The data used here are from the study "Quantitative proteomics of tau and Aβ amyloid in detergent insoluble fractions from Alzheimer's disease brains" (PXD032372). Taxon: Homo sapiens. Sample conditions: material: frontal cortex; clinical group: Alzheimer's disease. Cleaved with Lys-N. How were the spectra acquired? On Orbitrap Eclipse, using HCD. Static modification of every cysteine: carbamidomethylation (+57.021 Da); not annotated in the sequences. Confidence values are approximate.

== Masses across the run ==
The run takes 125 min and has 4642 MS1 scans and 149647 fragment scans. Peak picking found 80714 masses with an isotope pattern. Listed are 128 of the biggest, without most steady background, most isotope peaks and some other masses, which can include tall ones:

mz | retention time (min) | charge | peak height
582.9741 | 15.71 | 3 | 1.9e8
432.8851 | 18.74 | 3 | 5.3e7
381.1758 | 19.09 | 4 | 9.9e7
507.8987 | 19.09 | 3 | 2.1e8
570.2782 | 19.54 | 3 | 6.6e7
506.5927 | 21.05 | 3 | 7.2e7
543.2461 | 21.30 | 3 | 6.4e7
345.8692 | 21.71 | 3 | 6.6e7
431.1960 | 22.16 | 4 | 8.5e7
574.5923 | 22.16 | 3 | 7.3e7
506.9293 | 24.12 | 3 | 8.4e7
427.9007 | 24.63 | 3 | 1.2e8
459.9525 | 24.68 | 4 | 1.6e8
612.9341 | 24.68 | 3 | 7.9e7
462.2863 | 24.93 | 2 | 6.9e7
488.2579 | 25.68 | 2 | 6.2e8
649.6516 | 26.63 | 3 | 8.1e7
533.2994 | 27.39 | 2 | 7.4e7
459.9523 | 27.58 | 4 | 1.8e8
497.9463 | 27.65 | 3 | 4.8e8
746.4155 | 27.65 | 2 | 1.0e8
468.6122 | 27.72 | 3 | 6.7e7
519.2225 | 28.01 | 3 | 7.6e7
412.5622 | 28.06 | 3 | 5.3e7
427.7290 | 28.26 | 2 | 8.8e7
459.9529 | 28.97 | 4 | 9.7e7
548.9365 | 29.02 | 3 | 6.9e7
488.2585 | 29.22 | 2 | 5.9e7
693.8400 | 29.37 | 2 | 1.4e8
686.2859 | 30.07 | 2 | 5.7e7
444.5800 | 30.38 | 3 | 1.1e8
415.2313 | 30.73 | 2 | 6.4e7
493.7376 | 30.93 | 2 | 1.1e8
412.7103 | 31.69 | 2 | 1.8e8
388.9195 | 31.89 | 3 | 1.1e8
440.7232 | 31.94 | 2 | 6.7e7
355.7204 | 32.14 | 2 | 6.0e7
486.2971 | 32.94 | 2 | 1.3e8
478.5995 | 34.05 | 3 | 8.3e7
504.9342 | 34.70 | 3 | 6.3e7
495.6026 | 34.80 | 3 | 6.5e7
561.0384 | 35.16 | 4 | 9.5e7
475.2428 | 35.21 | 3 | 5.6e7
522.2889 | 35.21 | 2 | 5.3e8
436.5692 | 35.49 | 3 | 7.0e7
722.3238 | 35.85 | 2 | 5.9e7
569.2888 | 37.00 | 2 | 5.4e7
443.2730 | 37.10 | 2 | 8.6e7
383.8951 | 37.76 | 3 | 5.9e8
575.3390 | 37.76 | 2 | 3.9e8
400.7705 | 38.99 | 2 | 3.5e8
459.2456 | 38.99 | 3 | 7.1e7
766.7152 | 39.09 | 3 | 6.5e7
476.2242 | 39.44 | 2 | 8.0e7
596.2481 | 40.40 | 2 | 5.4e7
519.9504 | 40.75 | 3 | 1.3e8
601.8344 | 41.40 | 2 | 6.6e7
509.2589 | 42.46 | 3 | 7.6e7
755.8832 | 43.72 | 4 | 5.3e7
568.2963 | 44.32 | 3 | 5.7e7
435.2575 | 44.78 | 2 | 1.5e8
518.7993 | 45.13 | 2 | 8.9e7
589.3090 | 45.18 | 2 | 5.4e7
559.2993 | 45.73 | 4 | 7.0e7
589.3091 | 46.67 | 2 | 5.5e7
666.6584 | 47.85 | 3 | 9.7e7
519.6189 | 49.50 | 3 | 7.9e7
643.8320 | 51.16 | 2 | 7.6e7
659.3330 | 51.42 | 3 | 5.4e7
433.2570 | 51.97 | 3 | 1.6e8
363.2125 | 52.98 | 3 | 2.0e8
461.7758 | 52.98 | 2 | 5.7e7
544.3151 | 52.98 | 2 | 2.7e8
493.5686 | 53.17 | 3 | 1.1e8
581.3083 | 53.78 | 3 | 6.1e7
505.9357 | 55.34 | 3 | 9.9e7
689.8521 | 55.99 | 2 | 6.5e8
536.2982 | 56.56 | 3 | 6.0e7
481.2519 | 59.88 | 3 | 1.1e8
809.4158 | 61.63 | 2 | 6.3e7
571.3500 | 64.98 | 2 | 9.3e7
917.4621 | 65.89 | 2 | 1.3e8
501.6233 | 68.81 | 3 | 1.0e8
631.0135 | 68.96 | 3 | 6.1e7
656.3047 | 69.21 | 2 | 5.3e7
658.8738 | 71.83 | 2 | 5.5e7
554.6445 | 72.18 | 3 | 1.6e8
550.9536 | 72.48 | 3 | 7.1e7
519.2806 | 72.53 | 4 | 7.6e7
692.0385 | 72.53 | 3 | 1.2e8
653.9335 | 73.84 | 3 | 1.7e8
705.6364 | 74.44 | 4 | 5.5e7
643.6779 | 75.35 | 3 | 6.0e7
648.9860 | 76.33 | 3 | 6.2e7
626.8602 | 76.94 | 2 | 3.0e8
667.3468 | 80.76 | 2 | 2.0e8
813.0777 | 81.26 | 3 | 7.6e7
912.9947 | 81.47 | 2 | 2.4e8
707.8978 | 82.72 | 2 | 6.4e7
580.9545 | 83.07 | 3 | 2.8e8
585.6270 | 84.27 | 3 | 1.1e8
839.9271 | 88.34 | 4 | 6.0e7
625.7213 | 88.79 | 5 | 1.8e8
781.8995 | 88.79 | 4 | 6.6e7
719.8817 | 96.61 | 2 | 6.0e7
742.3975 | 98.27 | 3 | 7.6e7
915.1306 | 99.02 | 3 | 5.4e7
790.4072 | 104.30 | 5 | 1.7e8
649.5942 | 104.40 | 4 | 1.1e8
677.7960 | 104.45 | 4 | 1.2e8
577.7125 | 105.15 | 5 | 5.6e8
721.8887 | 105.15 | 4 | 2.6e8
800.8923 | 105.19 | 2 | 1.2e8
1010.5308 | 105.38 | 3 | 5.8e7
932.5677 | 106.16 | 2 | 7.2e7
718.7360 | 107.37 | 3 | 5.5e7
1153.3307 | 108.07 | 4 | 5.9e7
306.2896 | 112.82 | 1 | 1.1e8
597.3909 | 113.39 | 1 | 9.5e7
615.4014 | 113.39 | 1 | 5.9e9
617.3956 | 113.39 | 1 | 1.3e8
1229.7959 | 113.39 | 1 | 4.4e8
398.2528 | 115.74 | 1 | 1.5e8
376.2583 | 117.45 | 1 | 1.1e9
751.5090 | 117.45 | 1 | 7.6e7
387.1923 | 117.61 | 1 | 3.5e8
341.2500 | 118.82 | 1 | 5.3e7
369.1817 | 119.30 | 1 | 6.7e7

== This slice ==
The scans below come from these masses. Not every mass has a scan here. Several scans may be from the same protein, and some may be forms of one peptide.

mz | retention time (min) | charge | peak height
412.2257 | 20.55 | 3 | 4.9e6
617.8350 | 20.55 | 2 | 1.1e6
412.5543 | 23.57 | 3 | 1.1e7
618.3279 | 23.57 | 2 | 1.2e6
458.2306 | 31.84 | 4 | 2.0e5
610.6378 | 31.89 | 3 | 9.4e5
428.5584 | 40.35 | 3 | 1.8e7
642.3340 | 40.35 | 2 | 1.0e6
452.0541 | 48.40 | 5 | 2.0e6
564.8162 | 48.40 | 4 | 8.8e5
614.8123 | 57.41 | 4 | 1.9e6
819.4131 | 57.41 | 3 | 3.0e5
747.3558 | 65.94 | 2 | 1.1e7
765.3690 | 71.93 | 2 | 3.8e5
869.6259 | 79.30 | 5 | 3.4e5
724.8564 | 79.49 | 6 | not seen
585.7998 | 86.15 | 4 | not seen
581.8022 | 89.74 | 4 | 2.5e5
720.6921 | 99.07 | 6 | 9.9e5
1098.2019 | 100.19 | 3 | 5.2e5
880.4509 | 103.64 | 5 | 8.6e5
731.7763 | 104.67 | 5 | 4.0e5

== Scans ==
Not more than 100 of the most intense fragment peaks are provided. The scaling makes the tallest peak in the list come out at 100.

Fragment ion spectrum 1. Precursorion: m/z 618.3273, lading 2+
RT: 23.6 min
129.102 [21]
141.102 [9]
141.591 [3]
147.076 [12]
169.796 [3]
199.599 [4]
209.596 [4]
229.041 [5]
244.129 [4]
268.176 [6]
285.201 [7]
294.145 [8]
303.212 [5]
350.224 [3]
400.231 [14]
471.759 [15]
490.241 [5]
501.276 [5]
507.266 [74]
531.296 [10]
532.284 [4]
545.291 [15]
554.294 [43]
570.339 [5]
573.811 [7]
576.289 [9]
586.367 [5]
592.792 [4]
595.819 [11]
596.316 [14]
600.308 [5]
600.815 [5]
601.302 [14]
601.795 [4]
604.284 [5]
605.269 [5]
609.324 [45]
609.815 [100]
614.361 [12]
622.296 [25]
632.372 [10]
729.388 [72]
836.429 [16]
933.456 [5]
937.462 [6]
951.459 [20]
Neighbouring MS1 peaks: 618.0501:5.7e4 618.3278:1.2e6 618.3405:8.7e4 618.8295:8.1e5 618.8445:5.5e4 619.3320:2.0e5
Best candidate: KRDTIN(+0.98)GRFQ (confidence 0.99)
Source protein: Spectrin alpha chain, non-erythrocytic 1 (SPTAN1, Q13813)
Interpreted peaks: 147.076 (y1); 268.176 (b2-NH3); 285.201 (b2); 294.145 (y2); 400.231 (b3); 471.759 (b8^2); 490.241 (y4-NH3); 501.276 (b4); 507.266 (y4); 545.291 (b9^2); 586.367 (a5); 605.269 (y5-NH3); 609.324 (p-H2O^2); 609.815 (p-NH3^2); 614.361 (b5); 622.296 (y5); 729.388 (b6); 836.429 (y7); 933.456 (y8-H2O); 951.459 (y8)

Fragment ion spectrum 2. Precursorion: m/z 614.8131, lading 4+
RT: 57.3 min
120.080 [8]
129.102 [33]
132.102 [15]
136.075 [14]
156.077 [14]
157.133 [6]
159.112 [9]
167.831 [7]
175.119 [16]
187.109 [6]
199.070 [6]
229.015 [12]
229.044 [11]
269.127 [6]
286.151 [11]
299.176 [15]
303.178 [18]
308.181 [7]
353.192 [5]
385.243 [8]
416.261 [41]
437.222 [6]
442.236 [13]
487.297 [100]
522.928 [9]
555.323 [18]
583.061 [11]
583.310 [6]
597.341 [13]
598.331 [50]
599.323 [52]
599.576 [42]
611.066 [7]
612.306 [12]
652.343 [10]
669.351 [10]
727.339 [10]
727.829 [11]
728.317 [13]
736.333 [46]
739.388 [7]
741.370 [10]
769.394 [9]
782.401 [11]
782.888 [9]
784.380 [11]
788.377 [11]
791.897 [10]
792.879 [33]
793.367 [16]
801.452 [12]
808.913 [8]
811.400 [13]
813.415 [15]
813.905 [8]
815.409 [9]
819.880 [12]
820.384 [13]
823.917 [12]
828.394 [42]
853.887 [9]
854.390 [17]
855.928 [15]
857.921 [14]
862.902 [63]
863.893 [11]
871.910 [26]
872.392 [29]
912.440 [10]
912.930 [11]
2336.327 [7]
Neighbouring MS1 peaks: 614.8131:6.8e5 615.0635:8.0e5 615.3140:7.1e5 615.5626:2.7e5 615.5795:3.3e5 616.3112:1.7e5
Best candidate: KNQALNTDNYGHDLASVQALQR (confidence 0.99)
Source protein: Spectrin alpha chain, non-erythrocytic 1 (SPTAN1, Q13813)
Interpreted peaks: 136.075 (imm. Y); 159.112 (int(SV-CO)); 175.119 (y1); 187.109 (int(SV)); 286.151 (y2-NH3); 303.178 (y2); 308.181 (y5^2); 353.192 (b3-H2O); 416.261 (y3); 442.236 (b4); 487.297 (y4); 555.323 (b5); 598.331 (y5-NH3); 652.343 (b6-NH3); 727.829 (b13-NH3^2); 736.333 (b13^2); 792.879 (b14^2); 801.452 (y7); 819.880 (b15-NH3^2); 820.384 (b15-NH3^2 13C); 828.394 (b15^2); 862.902 (b16-H2O^2); 871.910 (b16^2); 912.440 (b17-H2O^2); 912.930 (b17-NH3^2)

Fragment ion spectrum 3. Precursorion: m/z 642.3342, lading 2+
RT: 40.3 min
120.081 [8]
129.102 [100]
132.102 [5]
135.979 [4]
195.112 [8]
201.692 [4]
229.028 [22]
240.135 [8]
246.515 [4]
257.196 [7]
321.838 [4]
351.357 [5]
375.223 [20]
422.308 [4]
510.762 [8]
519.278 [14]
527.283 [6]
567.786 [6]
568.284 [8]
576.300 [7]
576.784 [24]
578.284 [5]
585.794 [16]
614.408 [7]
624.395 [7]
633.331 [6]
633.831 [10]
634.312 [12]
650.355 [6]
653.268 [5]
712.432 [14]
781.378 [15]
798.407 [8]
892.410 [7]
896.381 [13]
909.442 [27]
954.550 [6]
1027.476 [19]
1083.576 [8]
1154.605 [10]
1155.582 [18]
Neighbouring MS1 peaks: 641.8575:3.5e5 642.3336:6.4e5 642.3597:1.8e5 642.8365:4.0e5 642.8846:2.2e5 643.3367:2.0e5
Best candidate: KKFDDFQKDL (confidence 0.99)
Source protein: Spectrin alpha chain, non-erythrocytic 1 (SPTAN1, Q13813)
Interpreted peaks: 120.081 (imm. F); 132.102 (y1); 257.196 (b2); 375.223 (y3); 510.762 (b8-NH3^2); 519.278 (b8^2); 567.786 (b9-H2O^2); 568.284 (b9-NH3^2); 576.784 (b9^2); 578.284 (y9^2); 633.331 (p-H2O^2); 633.831 (p-NH3^2); 634.312 (b5); 650.355 (y5); 781.378 (b6); 892.410 (b7-NH3); 909.442 (b7); 1027.476 (y8); 1155.582 (y9)

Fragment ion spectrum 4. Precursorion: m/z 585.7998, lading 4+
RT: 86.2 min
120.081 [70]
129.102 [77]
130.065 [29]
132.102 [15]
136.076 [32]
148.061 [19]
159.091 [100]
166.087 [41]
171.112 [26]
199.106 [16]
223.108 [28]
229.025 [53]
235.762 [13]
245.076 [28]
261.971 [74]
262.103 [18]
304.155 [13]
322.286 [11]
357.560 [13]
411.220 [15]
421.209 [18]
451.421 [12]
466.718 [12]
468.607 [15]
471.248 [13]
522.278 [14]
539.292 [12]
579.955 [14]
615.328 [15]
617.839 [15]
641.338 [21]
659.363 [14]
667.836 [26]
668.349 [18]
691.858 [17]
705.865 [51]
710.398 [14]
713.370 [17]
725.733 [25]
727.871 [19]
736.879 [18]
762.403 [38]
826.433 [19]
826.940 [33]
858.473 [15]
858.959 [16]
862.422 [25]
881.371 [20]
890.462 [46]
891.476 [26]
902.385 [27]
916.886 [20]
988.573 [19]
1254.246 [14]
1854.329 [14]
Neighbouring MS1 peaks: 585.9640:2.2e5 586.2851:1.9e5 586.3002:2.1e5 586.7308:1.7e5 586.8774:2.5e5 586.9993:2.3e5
Best candidate: KKFM(+15.99)LFREANELQQWINE (confidence 0.90)
Source protein: Spectrin alpha chain, non-erythrocytic 1 (SPTAN1, Q13813)
Interpreted peaks: 120.081 (imm. F); 129.102 (b2^2); 148.061 (y1); 159.091 (imm. W); 245.076 (y2-NH3); 262.103 (y2); 641.338 (b10^2); 705.865 (b11^2); 762.403 (b12^2); 826.433 (b13^2); 826.940 (b13^2 13C); 890.462 (b14^2)

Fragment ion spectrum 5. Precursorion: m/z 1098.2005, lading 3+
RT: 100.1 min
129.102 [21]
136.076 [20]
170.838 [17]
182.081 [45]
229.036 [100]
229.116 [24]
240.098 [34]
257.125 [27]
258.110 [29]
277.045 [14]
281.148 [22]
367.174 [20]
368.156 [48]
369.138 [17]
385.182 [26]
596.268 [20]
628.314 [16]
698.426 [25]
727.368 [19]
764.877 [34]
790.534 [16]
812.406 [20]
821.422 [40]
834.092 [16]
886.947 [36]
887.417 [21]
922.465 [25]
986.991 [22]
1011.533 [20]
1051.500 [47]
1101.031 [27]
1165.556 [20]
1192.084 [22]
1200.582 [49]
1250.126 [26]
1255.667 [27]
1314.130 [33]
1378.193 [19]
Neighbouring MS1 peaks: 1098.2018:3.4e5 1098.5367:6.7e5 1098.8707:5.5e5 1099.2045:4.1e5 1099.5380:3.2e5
Best candidate: KDINKVAEDLESEGLMAEEVQAVQQQEVY (confidence 0.99)
Source protein: Spectrin alpha chain, non-erythrocytic 1 (SPTAN1, Q13813)
Interpreted peaks: 136.076 (imm. Y); 182.081 (y1); 229.116 (int(DI)); 240.098 (int(QE-H2O)); 257.125 (int(QQ)); 258.110 (int(QE)); 281.148 (y2); 385.182 (int(QQQ)); 698.426 (b6); 727.368 (b13-H2O^2); 764.877 (b14^2); 812.406 (b15-H2O^2); 821.422 (b15^2); 886.947 (b16^2); 922.465 (b17^2); 986.991 (b18^2); 1051.500 (b19^2); 1101.031 (b20^2); 1192.084 (b22-NH3^2); 1200.582 (b22^2); 1250.126 (b23^2); 1255.667 (b11); 1314.130 (b24^2); 1378.193 (b25^2)

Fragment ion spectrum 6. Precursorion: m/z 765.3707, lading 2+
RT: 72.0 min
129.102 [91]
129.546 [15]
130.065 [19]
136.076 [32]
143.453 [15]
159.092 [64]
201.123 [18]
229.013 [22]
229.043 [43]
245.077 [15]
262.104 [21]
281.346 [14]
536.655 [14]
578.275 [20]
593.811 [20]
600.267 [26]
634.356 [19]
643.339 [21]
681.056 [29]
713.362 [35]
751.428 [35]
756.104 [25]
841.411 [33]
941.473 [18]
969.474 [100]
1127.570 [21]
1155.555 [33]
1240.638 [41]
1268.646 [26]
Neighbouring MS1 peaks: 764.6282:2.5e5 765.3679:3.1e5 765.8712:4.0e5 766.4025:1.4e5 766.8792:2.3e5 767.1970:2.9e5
Best candidate: REANELQQWINE (confidence 0.99)
Source protein: Spectrin alpha chain, non-erythrocytic 1 (SPTAN1, Q13813)
Interpreted peaks: 159.092 (imm. W); 245.077 (y2-NH3); 262.104 (y2); 578.275 (b9^2); 600.267 (b5); 713.362 (b6); 841.411 (b7); 941.473 (a8); 969.474 (b8); 1155.555 (b9); 1240.638 (a10); 1268.646 (b10)

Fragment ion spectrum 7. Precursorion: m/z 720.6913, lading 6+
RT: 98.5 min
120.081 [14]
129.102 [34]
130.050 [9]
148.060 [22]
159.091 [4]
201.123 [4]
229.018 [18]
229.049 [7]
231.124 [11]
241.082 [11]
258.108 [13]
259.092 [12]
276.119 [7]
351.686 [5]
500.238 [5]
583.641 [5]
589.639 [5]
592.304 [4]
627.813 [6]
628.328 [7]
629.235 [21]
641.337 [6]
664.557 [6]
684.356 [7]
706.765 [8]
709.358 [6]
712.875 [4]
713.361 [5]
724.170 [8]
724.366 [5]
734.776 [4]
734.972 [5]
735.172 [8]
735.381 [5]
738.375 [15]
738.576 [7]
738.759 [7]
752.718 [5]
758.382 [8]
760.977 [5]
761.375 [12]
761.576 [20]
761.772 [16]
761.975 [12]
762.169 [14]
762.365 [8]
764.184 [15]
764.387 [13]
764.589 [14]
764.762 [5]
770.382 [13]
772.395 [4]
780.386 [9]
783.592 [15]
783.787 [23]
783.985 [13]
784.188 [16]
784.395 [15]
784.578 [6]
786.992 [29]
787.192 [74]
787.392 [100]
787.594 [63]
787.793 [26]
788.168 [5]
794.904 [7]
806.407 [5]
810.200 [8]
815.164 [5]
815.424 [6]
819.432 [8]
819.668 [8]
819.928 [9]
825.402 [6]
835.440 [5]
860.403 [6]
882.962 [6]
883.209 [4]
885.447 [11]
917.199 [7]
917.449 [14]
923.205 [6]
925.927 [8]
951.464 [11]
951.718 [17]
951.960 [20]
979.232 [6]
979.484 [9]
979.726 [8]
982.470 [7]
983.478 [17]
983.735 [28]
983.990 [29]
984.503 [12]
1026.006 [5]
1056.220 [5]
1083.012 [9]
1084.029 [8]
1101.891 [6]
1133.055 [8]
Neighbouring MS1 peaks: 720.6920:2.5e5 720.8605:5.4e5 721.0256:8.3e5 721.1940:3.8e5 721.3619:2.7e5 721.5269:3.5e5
Best candidate: KHEGFERDLAALGDKVNSLGETAERLIQSHPESAEDLQE (confidence 0.90)
Source protein: Spectrin alpha chain, non-erythrocytic 1 (SPTAN1, Q13813)
Interpreted peaks: 120.081 (imm. F); 130.050 (y1-H2O); 148.060 (y1); 258.108 (y2-H2O); 259.092 (y2-NH3); 276.119 (y2); 500.238 (b8^2); 589.639 (b16^3); 592.304 (b10^2); 627.813 (b11^2); 684.356 (b12^2); 712.875 (b13^2); 713.361 (b20^3); 761.375 (b14-H2O^2); 770.382 (b14^2); 984.503 (b18^2); 1083.012 (y19-NH3^2)

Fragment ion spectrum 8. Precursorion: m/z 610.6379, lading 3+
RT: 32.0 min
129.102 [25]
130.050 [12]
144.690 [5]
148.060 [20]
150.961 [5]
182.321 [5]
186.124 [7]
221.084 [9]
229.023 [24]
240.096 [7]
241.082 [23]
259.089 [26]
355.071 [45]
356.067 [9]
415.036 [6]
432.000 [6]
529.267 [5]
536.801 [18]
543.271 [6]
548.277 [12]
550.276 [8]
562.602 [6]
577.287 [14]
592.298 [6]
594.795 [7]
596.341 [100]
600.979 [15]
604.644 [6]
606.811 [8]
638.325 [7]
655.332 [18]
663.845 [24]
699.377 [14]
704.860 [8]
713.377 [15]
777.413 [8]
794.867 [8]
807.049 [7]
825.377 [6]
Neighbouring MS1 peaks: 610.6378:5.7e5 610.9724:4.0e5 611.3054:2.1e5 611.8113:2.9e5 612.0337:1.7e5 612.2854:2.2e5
Best candidate: KKHEDFDKAINVQEE (confidence 0.99)
Source protein: Spectrin alpha chain, non-erythrocytic 1 (SPTAN1, Q13813)
Interpreted peaks: 129.102 (b2^2); 130.050 (y1-H2O); 148.060 (y1); 259.089 (y2-H2O); 550.276 (b9^2); 638.325 (b5); 655.332 (b11-NH3^2); 663.845 (b11^2); 704.860 (b12-NH3^2); 713.377 (b12^2); 777.413 (b13^2)

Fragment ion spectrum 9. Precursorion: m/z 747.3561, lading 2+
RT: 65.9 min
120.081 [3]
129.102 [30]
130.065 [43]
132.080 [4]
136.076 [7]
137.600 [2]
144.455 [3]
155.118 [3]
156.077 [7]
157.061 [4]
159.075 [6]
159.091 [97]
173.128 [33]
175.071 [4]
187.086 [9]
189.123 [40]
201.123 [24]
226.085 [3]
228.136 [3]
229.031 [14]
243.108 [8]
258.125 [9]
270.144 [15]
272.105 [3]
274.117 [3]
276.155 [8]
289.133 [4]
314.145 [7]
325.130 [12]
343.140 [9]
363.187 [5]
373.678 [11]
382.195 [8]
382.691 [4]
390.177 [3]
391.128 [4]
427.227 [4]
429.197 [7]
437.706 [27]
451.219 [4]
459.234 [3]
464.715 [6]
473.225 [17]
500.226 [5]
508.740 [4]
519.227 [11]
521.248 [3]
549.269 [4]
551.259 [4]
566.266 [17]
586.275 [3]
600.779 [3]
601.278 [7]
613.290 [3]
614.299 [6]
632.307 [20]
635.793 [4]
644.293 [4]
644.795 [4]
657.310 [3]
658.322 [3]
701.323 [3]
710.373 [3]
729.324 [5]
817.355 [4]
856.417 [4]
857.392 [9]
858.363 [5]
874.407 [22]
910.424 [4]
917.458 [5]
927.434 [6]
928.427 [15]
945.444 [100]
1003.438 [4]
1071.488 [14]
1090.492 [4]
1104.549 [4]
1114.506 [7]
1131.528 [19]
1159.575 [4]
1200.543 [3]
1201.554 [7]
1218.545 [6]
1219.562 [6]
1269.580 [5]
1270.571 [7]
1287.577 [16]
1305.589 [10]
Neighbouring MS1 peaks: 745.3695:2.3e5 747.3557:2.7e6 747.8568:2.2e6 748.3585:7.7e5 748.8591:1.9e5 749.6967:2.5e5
Best candidate: KCTELNQAWSSLG (confidence 0.99)
Source protein: Spectrin alpha chain, non-erythrocytic 1 (SPTAN1, Q13813)
Interpreted peaks: 157.061 (int(SS-H2O)); 159.091 (imm. W); 173.128 (int(SL-CO)); 175.071 (int(SS)); 189.123 (y2); 201.123 (int(SL)); 228.136 (int(LN)); 243.108 (int(NQ)); 258.125 (int(AW)); 272.105 (b2-NH3); 274.117 (int(WS)); 276.155 (y3); 289.133 (b2); 314.145 (int(NQA)); 363.187 (y4); 373.678 (b6^2); 390.177 (b3); 391.128 (int(CTE)); 427.227 (int(LNQA)); 429.197 (b7-NH3^2); 437.706 (b7^2); 464.715 (b8-NH3^2); 473.225 (b8^2); 500.226 (int(NQAW)); 519.227 (b4); 549.269 (y5); 566.266 (b9^2); 600.779 (b10-H2O^2); 614.299 (b5-H2O); 632.307 (b5); 644.293 (b11-H2O^2); 644.795 (b11-H2O^2 13C); 701.323 (b12-NH3^2); 729.324 (b6-NH3); 874.407 (b7); 927.434 (b8-H2O); 928.427 (b8-NH3); 945.444 (b8); 1114.506 (b9-NH3); 1131.528 (b9); 1200.543 (b10-H2O); 1218.545 (b10); 1287.577 (b11-H2O); 1305.589 (b11)

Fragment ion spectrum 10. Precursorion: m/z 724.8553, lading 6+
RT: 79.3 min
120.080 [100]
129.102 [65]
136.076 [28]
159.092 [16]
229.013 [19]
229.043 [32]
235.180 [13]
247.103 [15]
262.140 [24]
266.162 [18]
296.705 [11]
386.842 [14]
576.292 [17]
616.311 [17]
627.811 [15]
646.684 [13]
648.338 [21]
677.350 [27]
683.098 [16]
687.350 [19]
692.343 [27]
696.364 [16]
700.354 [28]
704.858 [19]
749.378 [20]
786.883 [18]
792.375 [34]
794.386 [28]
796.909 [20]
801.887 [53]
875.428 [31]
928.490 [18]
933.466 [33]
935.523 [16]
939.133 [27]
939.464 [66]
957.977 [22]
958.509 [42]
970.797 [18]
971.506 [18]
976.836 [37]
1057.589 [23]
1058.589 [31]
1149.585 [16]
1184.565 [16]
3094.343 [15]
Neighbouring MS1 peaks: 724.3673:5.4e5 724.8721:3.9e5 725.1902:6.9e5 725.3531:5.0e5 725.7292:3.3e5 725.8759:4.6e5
Best candidate: KHQLLEADISAHEDRLKDLNSQADSLMTSSAFDTSQVKD (confidence 0.60); or something unlisted (confidence 0.40)
Source protein: Spectrin alpha chain, non-erythrocytic 1 (SPTAN1, Q13813), if the peptide is right
Interpreted peaks: 120.080 (imm. F); 262.140 (y2); 266.162 (b2); 576.292 (y5); 677.350 (y6); 792.375 (y7); 794.386 (b14^2); 939.133 (b25^3); 939.464 (b25^3 13C); 976.836 (b26^3); 1184.565 (y11)

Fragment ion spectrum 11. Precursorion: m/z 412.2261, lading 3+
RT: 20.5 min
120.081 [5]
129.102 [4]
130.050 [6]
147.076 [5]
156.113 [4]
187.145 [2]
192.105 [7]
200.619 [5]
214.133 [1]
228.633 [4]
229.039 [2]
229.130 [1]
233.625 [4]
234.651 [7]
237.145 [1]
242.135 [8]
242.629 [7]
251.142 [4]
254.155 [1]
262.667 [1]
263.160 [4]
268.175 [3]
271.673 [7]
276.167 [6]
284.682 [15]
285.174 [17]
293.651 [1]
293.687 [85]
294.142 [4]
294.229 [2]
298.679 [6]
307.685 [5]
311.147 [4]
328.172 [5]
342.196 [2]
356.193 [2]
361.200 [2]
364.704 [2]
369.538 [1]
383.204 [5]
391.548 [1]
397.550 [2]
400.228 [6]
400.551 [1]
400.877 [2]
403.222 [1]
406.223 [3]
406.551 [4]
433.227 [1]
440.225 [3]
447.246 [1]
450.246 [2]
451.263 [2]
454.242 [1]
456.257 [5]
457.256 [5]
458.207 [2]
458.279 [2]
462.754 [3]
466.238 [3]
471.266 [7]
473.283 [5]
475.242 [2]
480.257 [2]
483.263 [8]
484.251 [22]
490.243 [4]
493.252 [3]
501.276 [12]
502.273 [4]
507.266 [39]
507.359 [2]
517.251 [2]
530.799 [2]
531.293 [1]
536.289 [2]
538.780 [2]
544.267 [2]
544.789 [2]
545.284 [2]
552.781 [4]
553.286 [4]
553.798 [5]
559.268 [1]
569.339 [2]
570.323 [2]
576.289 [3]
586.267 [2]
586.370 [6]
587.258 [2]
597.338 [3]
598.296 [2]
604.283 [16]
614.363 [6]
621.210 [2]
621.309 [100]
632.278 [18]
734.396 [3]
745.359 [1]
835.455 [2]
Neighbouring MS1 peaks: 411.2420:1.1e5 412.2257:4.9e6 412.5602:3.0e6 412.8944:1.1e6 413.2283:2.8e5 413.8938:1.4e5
Relative to scan 1, this peptide measures about 0.98 Da lighter. Recurring here: that scan's b3, b4, b5, y1, y2 and y4. Moved by the same mass, divided by the ion's charge: that scan's b8^2 to 471.266, y5 to 621.309.
Best candidate: KRDTINGRFQ (confidence 0.99)
Source protein: Spectrin alpha chain, non-erythrocytic 1 (SPTAN1, Q13813)
Interpreted peaks: 120.081 (imm. F); 130.050 (y1-NH3); 147.076 (y1); 192.105 (b3-NH3^2); 200.619 (b3^2); 242.135 (b4-H2O^2); 242.629 (b4-NH3^2); 251.142 (b4^2); 268.175 (b2-NH3); 294.142 (y2); 298.679 (b5-H2O^2); 307.685 (b5^2); 328.172 (int(NGR)); 356.193 (b6-NH3^2); 361.200 (int(GRF)); 364.704 (b6^2); 383.204 (b3-NH3); 400.228 (b3); 406.223 (p-H2O^3); 406.551 (p-NH3^3); 450.246 (y3); 462.754 (b8-NH3^2); 471.266 (b8^2); 473.283 (a4); 475.242 (int(NGRF)); 483.263 (b4-H2O); 484.251 (b4-NH3); 490.243 (y4-NH3); 501.276 (b4); 507.266 (y4); 536.289 (b9-NH3^2); 544.789 (y9-H2O^2); 545.284 (y9-NH3^2); 586.370 (a5); 597.338 (b5-NH3); 604.283 (y5-NH3); 614.363 (b5); 621.309 (y5); 734.396 (y6)

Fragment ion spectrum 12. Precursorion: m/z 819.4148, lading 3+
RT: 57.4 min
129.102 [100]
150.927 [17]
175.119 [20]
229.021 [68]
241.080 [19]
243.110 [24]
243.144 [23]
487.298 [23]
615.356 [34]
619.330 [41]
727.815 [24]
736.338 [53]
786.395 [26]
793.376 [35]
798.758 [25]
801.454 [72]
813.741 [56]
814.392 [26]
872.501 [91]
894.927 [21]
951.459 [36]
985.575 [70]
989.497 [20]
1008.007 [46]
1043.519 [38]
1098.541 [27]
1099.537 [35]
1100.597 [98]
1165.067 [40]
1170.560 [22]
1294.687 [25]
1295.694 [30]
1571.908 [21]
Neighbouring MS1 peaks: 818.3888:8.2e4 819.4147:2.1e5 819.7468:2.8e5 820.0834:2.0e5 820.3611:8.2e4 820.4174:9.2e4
Same neutral mass as scan 2, at another charge and at about the same time. Recurring here: that scan's b13^2, y1, y4 and y7.
Best candidate: KNQALNTDNYGHDLASVQALQR (confidence 0.99)
Source protein: Spectrin alpha chain, non-erythrocytic 1 (SPTAN1, Q13813)
Interpreted peaks: 175.119 (y1); 243.110 (int(NQ)); 243.144 (b2); 487.298 (y4); 615.356 (y5); 619.330 (y11^2); 727.815 (b13-NH3^2); 736.338 (b13^2); 786.395 (y14^2); 801.454 (y7); 813.741 (p-NH3^3); 872.501 (y8); 951.459 (y17^2); 985.575 (y9); 1008.007 (y18^2); 1043.519 (y19^2); 1098.541 (y20-H2O^2); 1100.597 (y10); 1294.687 (y12); 1295.694 (y12 13C)

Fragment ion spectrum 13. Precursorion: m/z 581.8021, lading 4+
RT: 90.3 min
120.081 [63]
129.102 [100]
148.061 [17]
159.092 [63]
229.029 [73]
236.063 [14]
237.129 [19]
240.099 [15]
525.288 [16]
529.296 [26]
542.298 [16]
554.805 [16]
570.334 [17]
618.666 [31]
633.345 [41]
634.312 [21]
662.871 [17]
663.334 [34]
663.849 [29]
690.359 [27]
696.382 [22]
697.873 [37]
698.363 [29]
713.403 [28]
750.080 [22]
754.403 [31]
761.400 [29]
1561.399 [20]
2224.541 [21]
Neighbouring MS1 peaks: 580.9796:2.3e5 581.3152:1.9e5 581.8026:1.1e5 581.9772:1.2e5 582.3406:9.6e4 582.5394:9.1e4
Compared with scan 4, this peptide measures about 15.99 Da lighter. The peaks in common include that scan's b2^2 and y1. Shifted by that mass, divided by the ion's charge: that scan's b10^2 to 633.345, b11^2 to 697.873, b12^2 to 754.403.
Best candidate: KKFMLFREANELQQWINE (confidence 0.90)
Source protein: Spectrin alpha chain, non-erythrocytic 1 (SPTAN1, Q13813)
Interpreted peaks: 120.081 (imm. F); 129.102 (b2^2); 148.061 (y1); 159.092 (imm. W); 633.345 (b10^2); 697.873 (b11^2); 754.403 (b12^2)

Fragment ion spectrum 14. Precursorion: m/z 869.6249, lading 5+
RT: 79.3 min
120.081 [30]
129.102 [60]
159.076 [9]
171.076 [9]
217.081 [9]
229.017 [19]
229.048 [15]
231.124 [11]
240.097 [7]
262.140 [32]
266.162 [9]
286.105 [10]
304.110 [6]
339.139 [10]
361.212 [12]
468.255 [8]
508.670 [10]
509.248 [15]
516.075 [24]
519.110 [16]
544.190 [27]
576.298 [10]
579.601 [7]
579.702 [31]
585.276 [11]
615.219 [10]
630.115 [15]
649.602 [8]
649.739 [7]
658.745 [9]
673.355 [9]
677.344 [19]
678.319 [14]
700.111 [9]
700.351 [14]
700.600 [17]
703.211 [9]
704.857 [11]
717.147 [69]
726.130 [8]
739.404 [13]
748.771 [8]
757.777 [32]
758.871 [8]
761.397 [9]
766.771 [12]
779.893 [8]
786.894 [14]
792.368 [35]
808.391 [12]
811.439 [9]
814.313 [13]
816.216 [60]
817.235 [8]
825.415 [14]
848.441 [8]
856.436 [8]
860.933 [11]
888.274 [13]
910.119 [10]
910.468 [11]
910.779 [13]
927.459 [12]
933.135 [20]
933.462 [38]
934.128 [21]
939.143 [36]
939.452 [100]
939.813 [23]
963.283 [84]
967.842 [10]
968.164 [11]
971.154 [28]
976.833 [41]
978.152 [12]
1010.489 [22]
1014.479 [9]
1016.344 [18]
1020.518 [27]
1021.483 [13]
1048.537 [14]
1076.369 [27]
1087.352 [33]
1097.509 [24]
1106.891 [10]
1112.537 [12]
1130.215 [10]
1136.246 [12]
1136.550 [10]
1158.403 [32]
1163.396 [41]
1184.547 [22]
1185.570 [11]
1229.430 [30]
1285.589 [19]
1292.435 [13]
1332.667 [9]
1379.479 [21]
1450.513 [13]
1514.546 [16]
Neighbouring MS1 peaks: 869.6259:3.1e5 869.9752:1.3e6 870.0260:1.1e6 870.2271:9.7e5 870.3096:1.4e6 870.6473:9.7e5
Best candidate: KHQLLEADISAHEDRLKDLNSQADSLMTSSAFDTSQVKD (confidence 0.90)
Source protein: Spectrin alpha chain, non-erythrocytic 1 (SPTAN1, Q13813)
Interpreted peaks: 120.081 (imm. F); 262.140 (y2); 266.162 (b2); 361.212 (y3); 468.255 (b8^2); 576.298 (y5); 677.344 (y6); 792.368 (y7); 910.119 (b24^3); 939.143 (b25^3); 939.452 (y8); 976.833 (b26^3); 1010.489 (y9); 1020.518 (b27^3); 1097.509 (y10); 1184.547 (y11); 1285.589 (y12)

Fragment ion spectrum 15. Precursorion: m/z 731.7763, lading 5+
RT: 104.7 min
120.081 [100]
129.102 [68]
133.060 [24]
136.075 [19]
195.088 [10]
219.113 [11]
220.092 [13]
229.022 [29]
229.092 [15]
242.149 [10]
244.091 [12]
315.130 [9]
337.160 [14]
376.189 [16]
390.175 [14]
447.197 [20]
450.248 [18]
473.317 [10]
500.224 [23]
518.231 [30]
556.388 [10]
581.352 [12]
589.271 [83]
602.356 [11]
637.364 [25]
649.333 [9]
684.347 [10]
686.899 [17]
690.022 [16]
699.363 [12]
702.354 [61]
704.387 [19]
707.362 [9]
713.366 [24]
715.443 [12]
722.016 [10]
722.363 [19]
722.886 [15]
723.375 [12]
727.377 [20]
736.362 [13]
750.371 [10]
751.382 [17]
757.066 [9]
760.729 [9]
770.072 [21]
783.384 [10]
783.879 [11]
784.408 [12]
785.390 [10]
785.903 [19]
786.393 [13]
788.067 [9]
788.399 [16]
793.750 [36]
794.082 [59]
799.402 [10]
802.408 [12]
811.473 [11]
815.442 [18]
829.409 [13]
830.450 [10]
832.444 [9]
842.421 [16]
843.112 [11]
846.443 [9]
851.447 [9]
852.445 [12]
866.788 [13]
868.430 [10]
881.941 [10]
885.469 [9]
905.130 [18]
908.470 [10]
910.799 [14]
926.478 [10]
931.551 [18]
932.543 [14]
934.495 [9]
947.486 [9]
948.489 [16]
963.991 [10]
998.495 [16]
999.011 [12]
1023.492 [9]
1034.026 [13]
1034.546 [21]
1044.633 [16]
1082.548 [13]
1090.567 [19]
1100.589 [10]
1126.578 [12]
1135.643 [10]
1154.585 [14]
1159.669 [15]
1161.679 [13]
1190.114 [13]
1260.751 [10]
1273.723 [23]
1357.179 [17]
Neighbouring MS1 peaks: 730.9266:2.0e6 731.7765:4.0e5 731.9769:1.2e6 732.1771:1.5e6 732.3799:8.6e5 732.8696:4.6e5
Best candidate: KHEDFDKAINVQEEKIAALQAFADQLIAAGHYA (confidence 0.90)
Source protein: Spectrin alpha chain, non-erythrocytic 1 (SPTAN1, Q13813)
Interpreted peaks: 120.081 (imm. F); 136.075 (imm. Y); 315.130 (int(ADQ)); 337.160 (int(AAGH)); 390.175 (y3); 447.197 (y4); 518.231 (y5); 589.271 (y6); 649.333 (b11^2); 702.354 (y7); 713.366 (b12^2); 727.377 (b19^3); 770.072 (b20^3); 785.903 (y15-H2O^2); 786.393 (y15-NH3^2); 793.750 (b21^3); 794.082 (b21^3 13C); 815.442 (y8); 926.478 (y9-NH3); 947.486 (b25^3); 998.495 (b17^2); 1034.026 (b18^2); 1090.567 (b19^2); 1154.585 (b20^2); 1190.114 (b21^2)

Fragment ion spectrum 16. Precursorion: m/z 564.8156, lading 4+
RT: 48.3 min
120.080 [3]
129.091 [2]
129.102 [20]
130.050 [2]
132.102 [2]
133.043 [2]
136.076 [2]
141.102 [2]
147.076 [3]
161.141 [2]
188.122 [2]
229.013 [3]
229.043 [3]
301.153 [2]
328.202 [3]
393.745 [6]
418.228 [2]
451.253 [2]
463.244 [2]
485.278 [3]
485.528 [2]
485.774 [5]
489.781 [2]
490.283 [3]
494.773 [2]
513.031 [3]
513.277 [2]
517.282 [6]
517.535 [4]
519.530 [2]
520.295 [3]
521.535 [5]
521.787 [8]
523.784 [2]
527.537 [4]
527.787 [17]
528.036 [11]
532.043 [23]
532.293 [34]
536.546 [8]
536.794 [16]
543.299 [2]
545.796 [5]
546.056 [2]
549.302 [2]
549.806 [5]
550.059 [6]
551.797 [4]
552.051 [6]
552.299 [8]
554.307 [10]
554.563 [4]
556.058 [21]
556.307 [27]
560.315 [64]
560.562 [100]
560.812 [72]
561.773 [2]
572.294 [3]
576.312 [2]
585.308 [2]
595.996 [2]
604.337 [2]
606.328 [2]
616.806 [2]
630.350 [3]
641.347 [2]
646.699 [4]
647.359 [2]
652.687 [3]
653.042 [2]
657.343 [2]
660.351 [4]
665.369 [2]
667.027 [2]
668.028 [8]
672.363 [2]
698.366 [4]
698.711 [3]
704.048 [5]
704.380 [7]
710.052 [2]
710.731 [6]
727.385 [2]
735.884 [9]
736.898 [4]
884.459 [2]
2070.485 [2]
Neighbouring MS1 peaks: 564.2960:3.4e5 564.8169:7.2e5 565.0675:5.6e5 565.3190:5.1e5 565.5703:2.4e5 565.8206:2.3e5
Best candidate: KGDISSRRNEVLDRWRRL (confidence 0.90)
Source protein: Spectrin alpha chain, non-erythrocytic 1 (SPTAN1, Q13813)
Interpreted peaks: 132.102 (y1); 301.153 (b3); 393.745 (y5^2); 489.781 (y15^4); 560.315 (p-H2O^4); 560.562 (p-NH3^4); 560.812 (p-NH3^4 13C); 572.294 (b10^2); 710.052 (y17^3); 735.884 (b13^2)

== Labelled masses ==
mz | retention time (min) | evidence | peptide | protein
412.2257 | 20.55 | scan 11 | KRDTINGRFQ | SPTAN1
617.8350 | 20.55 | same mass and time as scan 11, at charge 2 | KRDTINGRFQ | SPTAN1
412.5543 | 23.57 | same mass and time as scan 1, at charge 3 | KRDTIN(+0.98)GRFQ | SPTAN1
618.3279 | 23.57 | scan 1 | KRDTIN(+0.98)GRFQ | SPTAN1
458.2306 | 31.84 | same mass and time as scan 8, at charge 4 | KKHEDFDKAINVQEE | SPTAN1
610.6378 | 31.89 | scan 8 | KKHEDFDKAINVQEE | SPTAN1
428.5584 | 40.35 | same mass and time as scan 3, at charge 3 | KKFDDFQKDL | SPTAN1
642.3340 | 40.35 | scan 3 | KKFDDFQKDL | SPTAN1
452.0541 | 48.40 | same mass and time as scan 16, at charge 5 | KGDISSRRNEVLDRWRRL | SPTAN1
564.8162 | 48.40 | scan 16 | KGDISSRRNEVLDRWRRL | SPTAN1
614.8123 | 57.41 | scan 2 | KNQALNTDNYGHDLASVQALQR | SPTAN1
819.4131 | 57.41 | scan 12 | KNQALNTDNYGHDLASVQALQR | SPTAN1
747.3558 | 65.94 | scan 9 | KCTELNQAWSSLG | SPTAN1
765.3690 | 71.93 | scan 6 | REANELQQWINE | SPTAN1
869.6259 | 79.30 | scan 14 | KHQLLEADISAHEDRLKDLNSQADSLMTSSAFDTSQVKD | SPTAN1
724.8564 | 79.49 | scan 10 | KHQLLEADISAHEDRLKDLNSQADSLMTSSAFDTSQVKD (uncertain) | SPTAN1, if the peptide is right
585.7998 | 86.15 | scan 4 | KKFM(+15.99)LFREANELQQWINE | SPTAN1
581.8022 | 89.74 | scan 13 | KKFMLFREANELQQWINE | SPTAN1
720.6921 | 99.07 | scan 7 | KHEGFERDLAALGDKVNSLGETAERLIQSHPESAEDLQE | SPTAN1
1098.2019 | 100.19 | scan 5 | KDINKVAEDLESEGLMAEEVQAVQQQEVY | SPTAN1
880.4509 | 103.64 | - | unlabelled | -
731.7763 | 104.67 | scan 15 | KHEDFDKAINVQEEKIAALQAFADQLIAAGHYA | SPTAN1

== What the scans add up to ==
- Scans 1, 2, 3, 4, 5, 6, 7, 8, 9, 11, 12, 13, 14, 15 and 16: 12 peptides of Spectrin alpha chain, non-erythrocytic 1 (SPTAN1, Q13813). These scans cover residues 1092-1109, 1131-1140, 1148-1176, 1252-1325, 1485-1536 and 1699-1747 of its 2472 residues. Scan 10 may belong here too.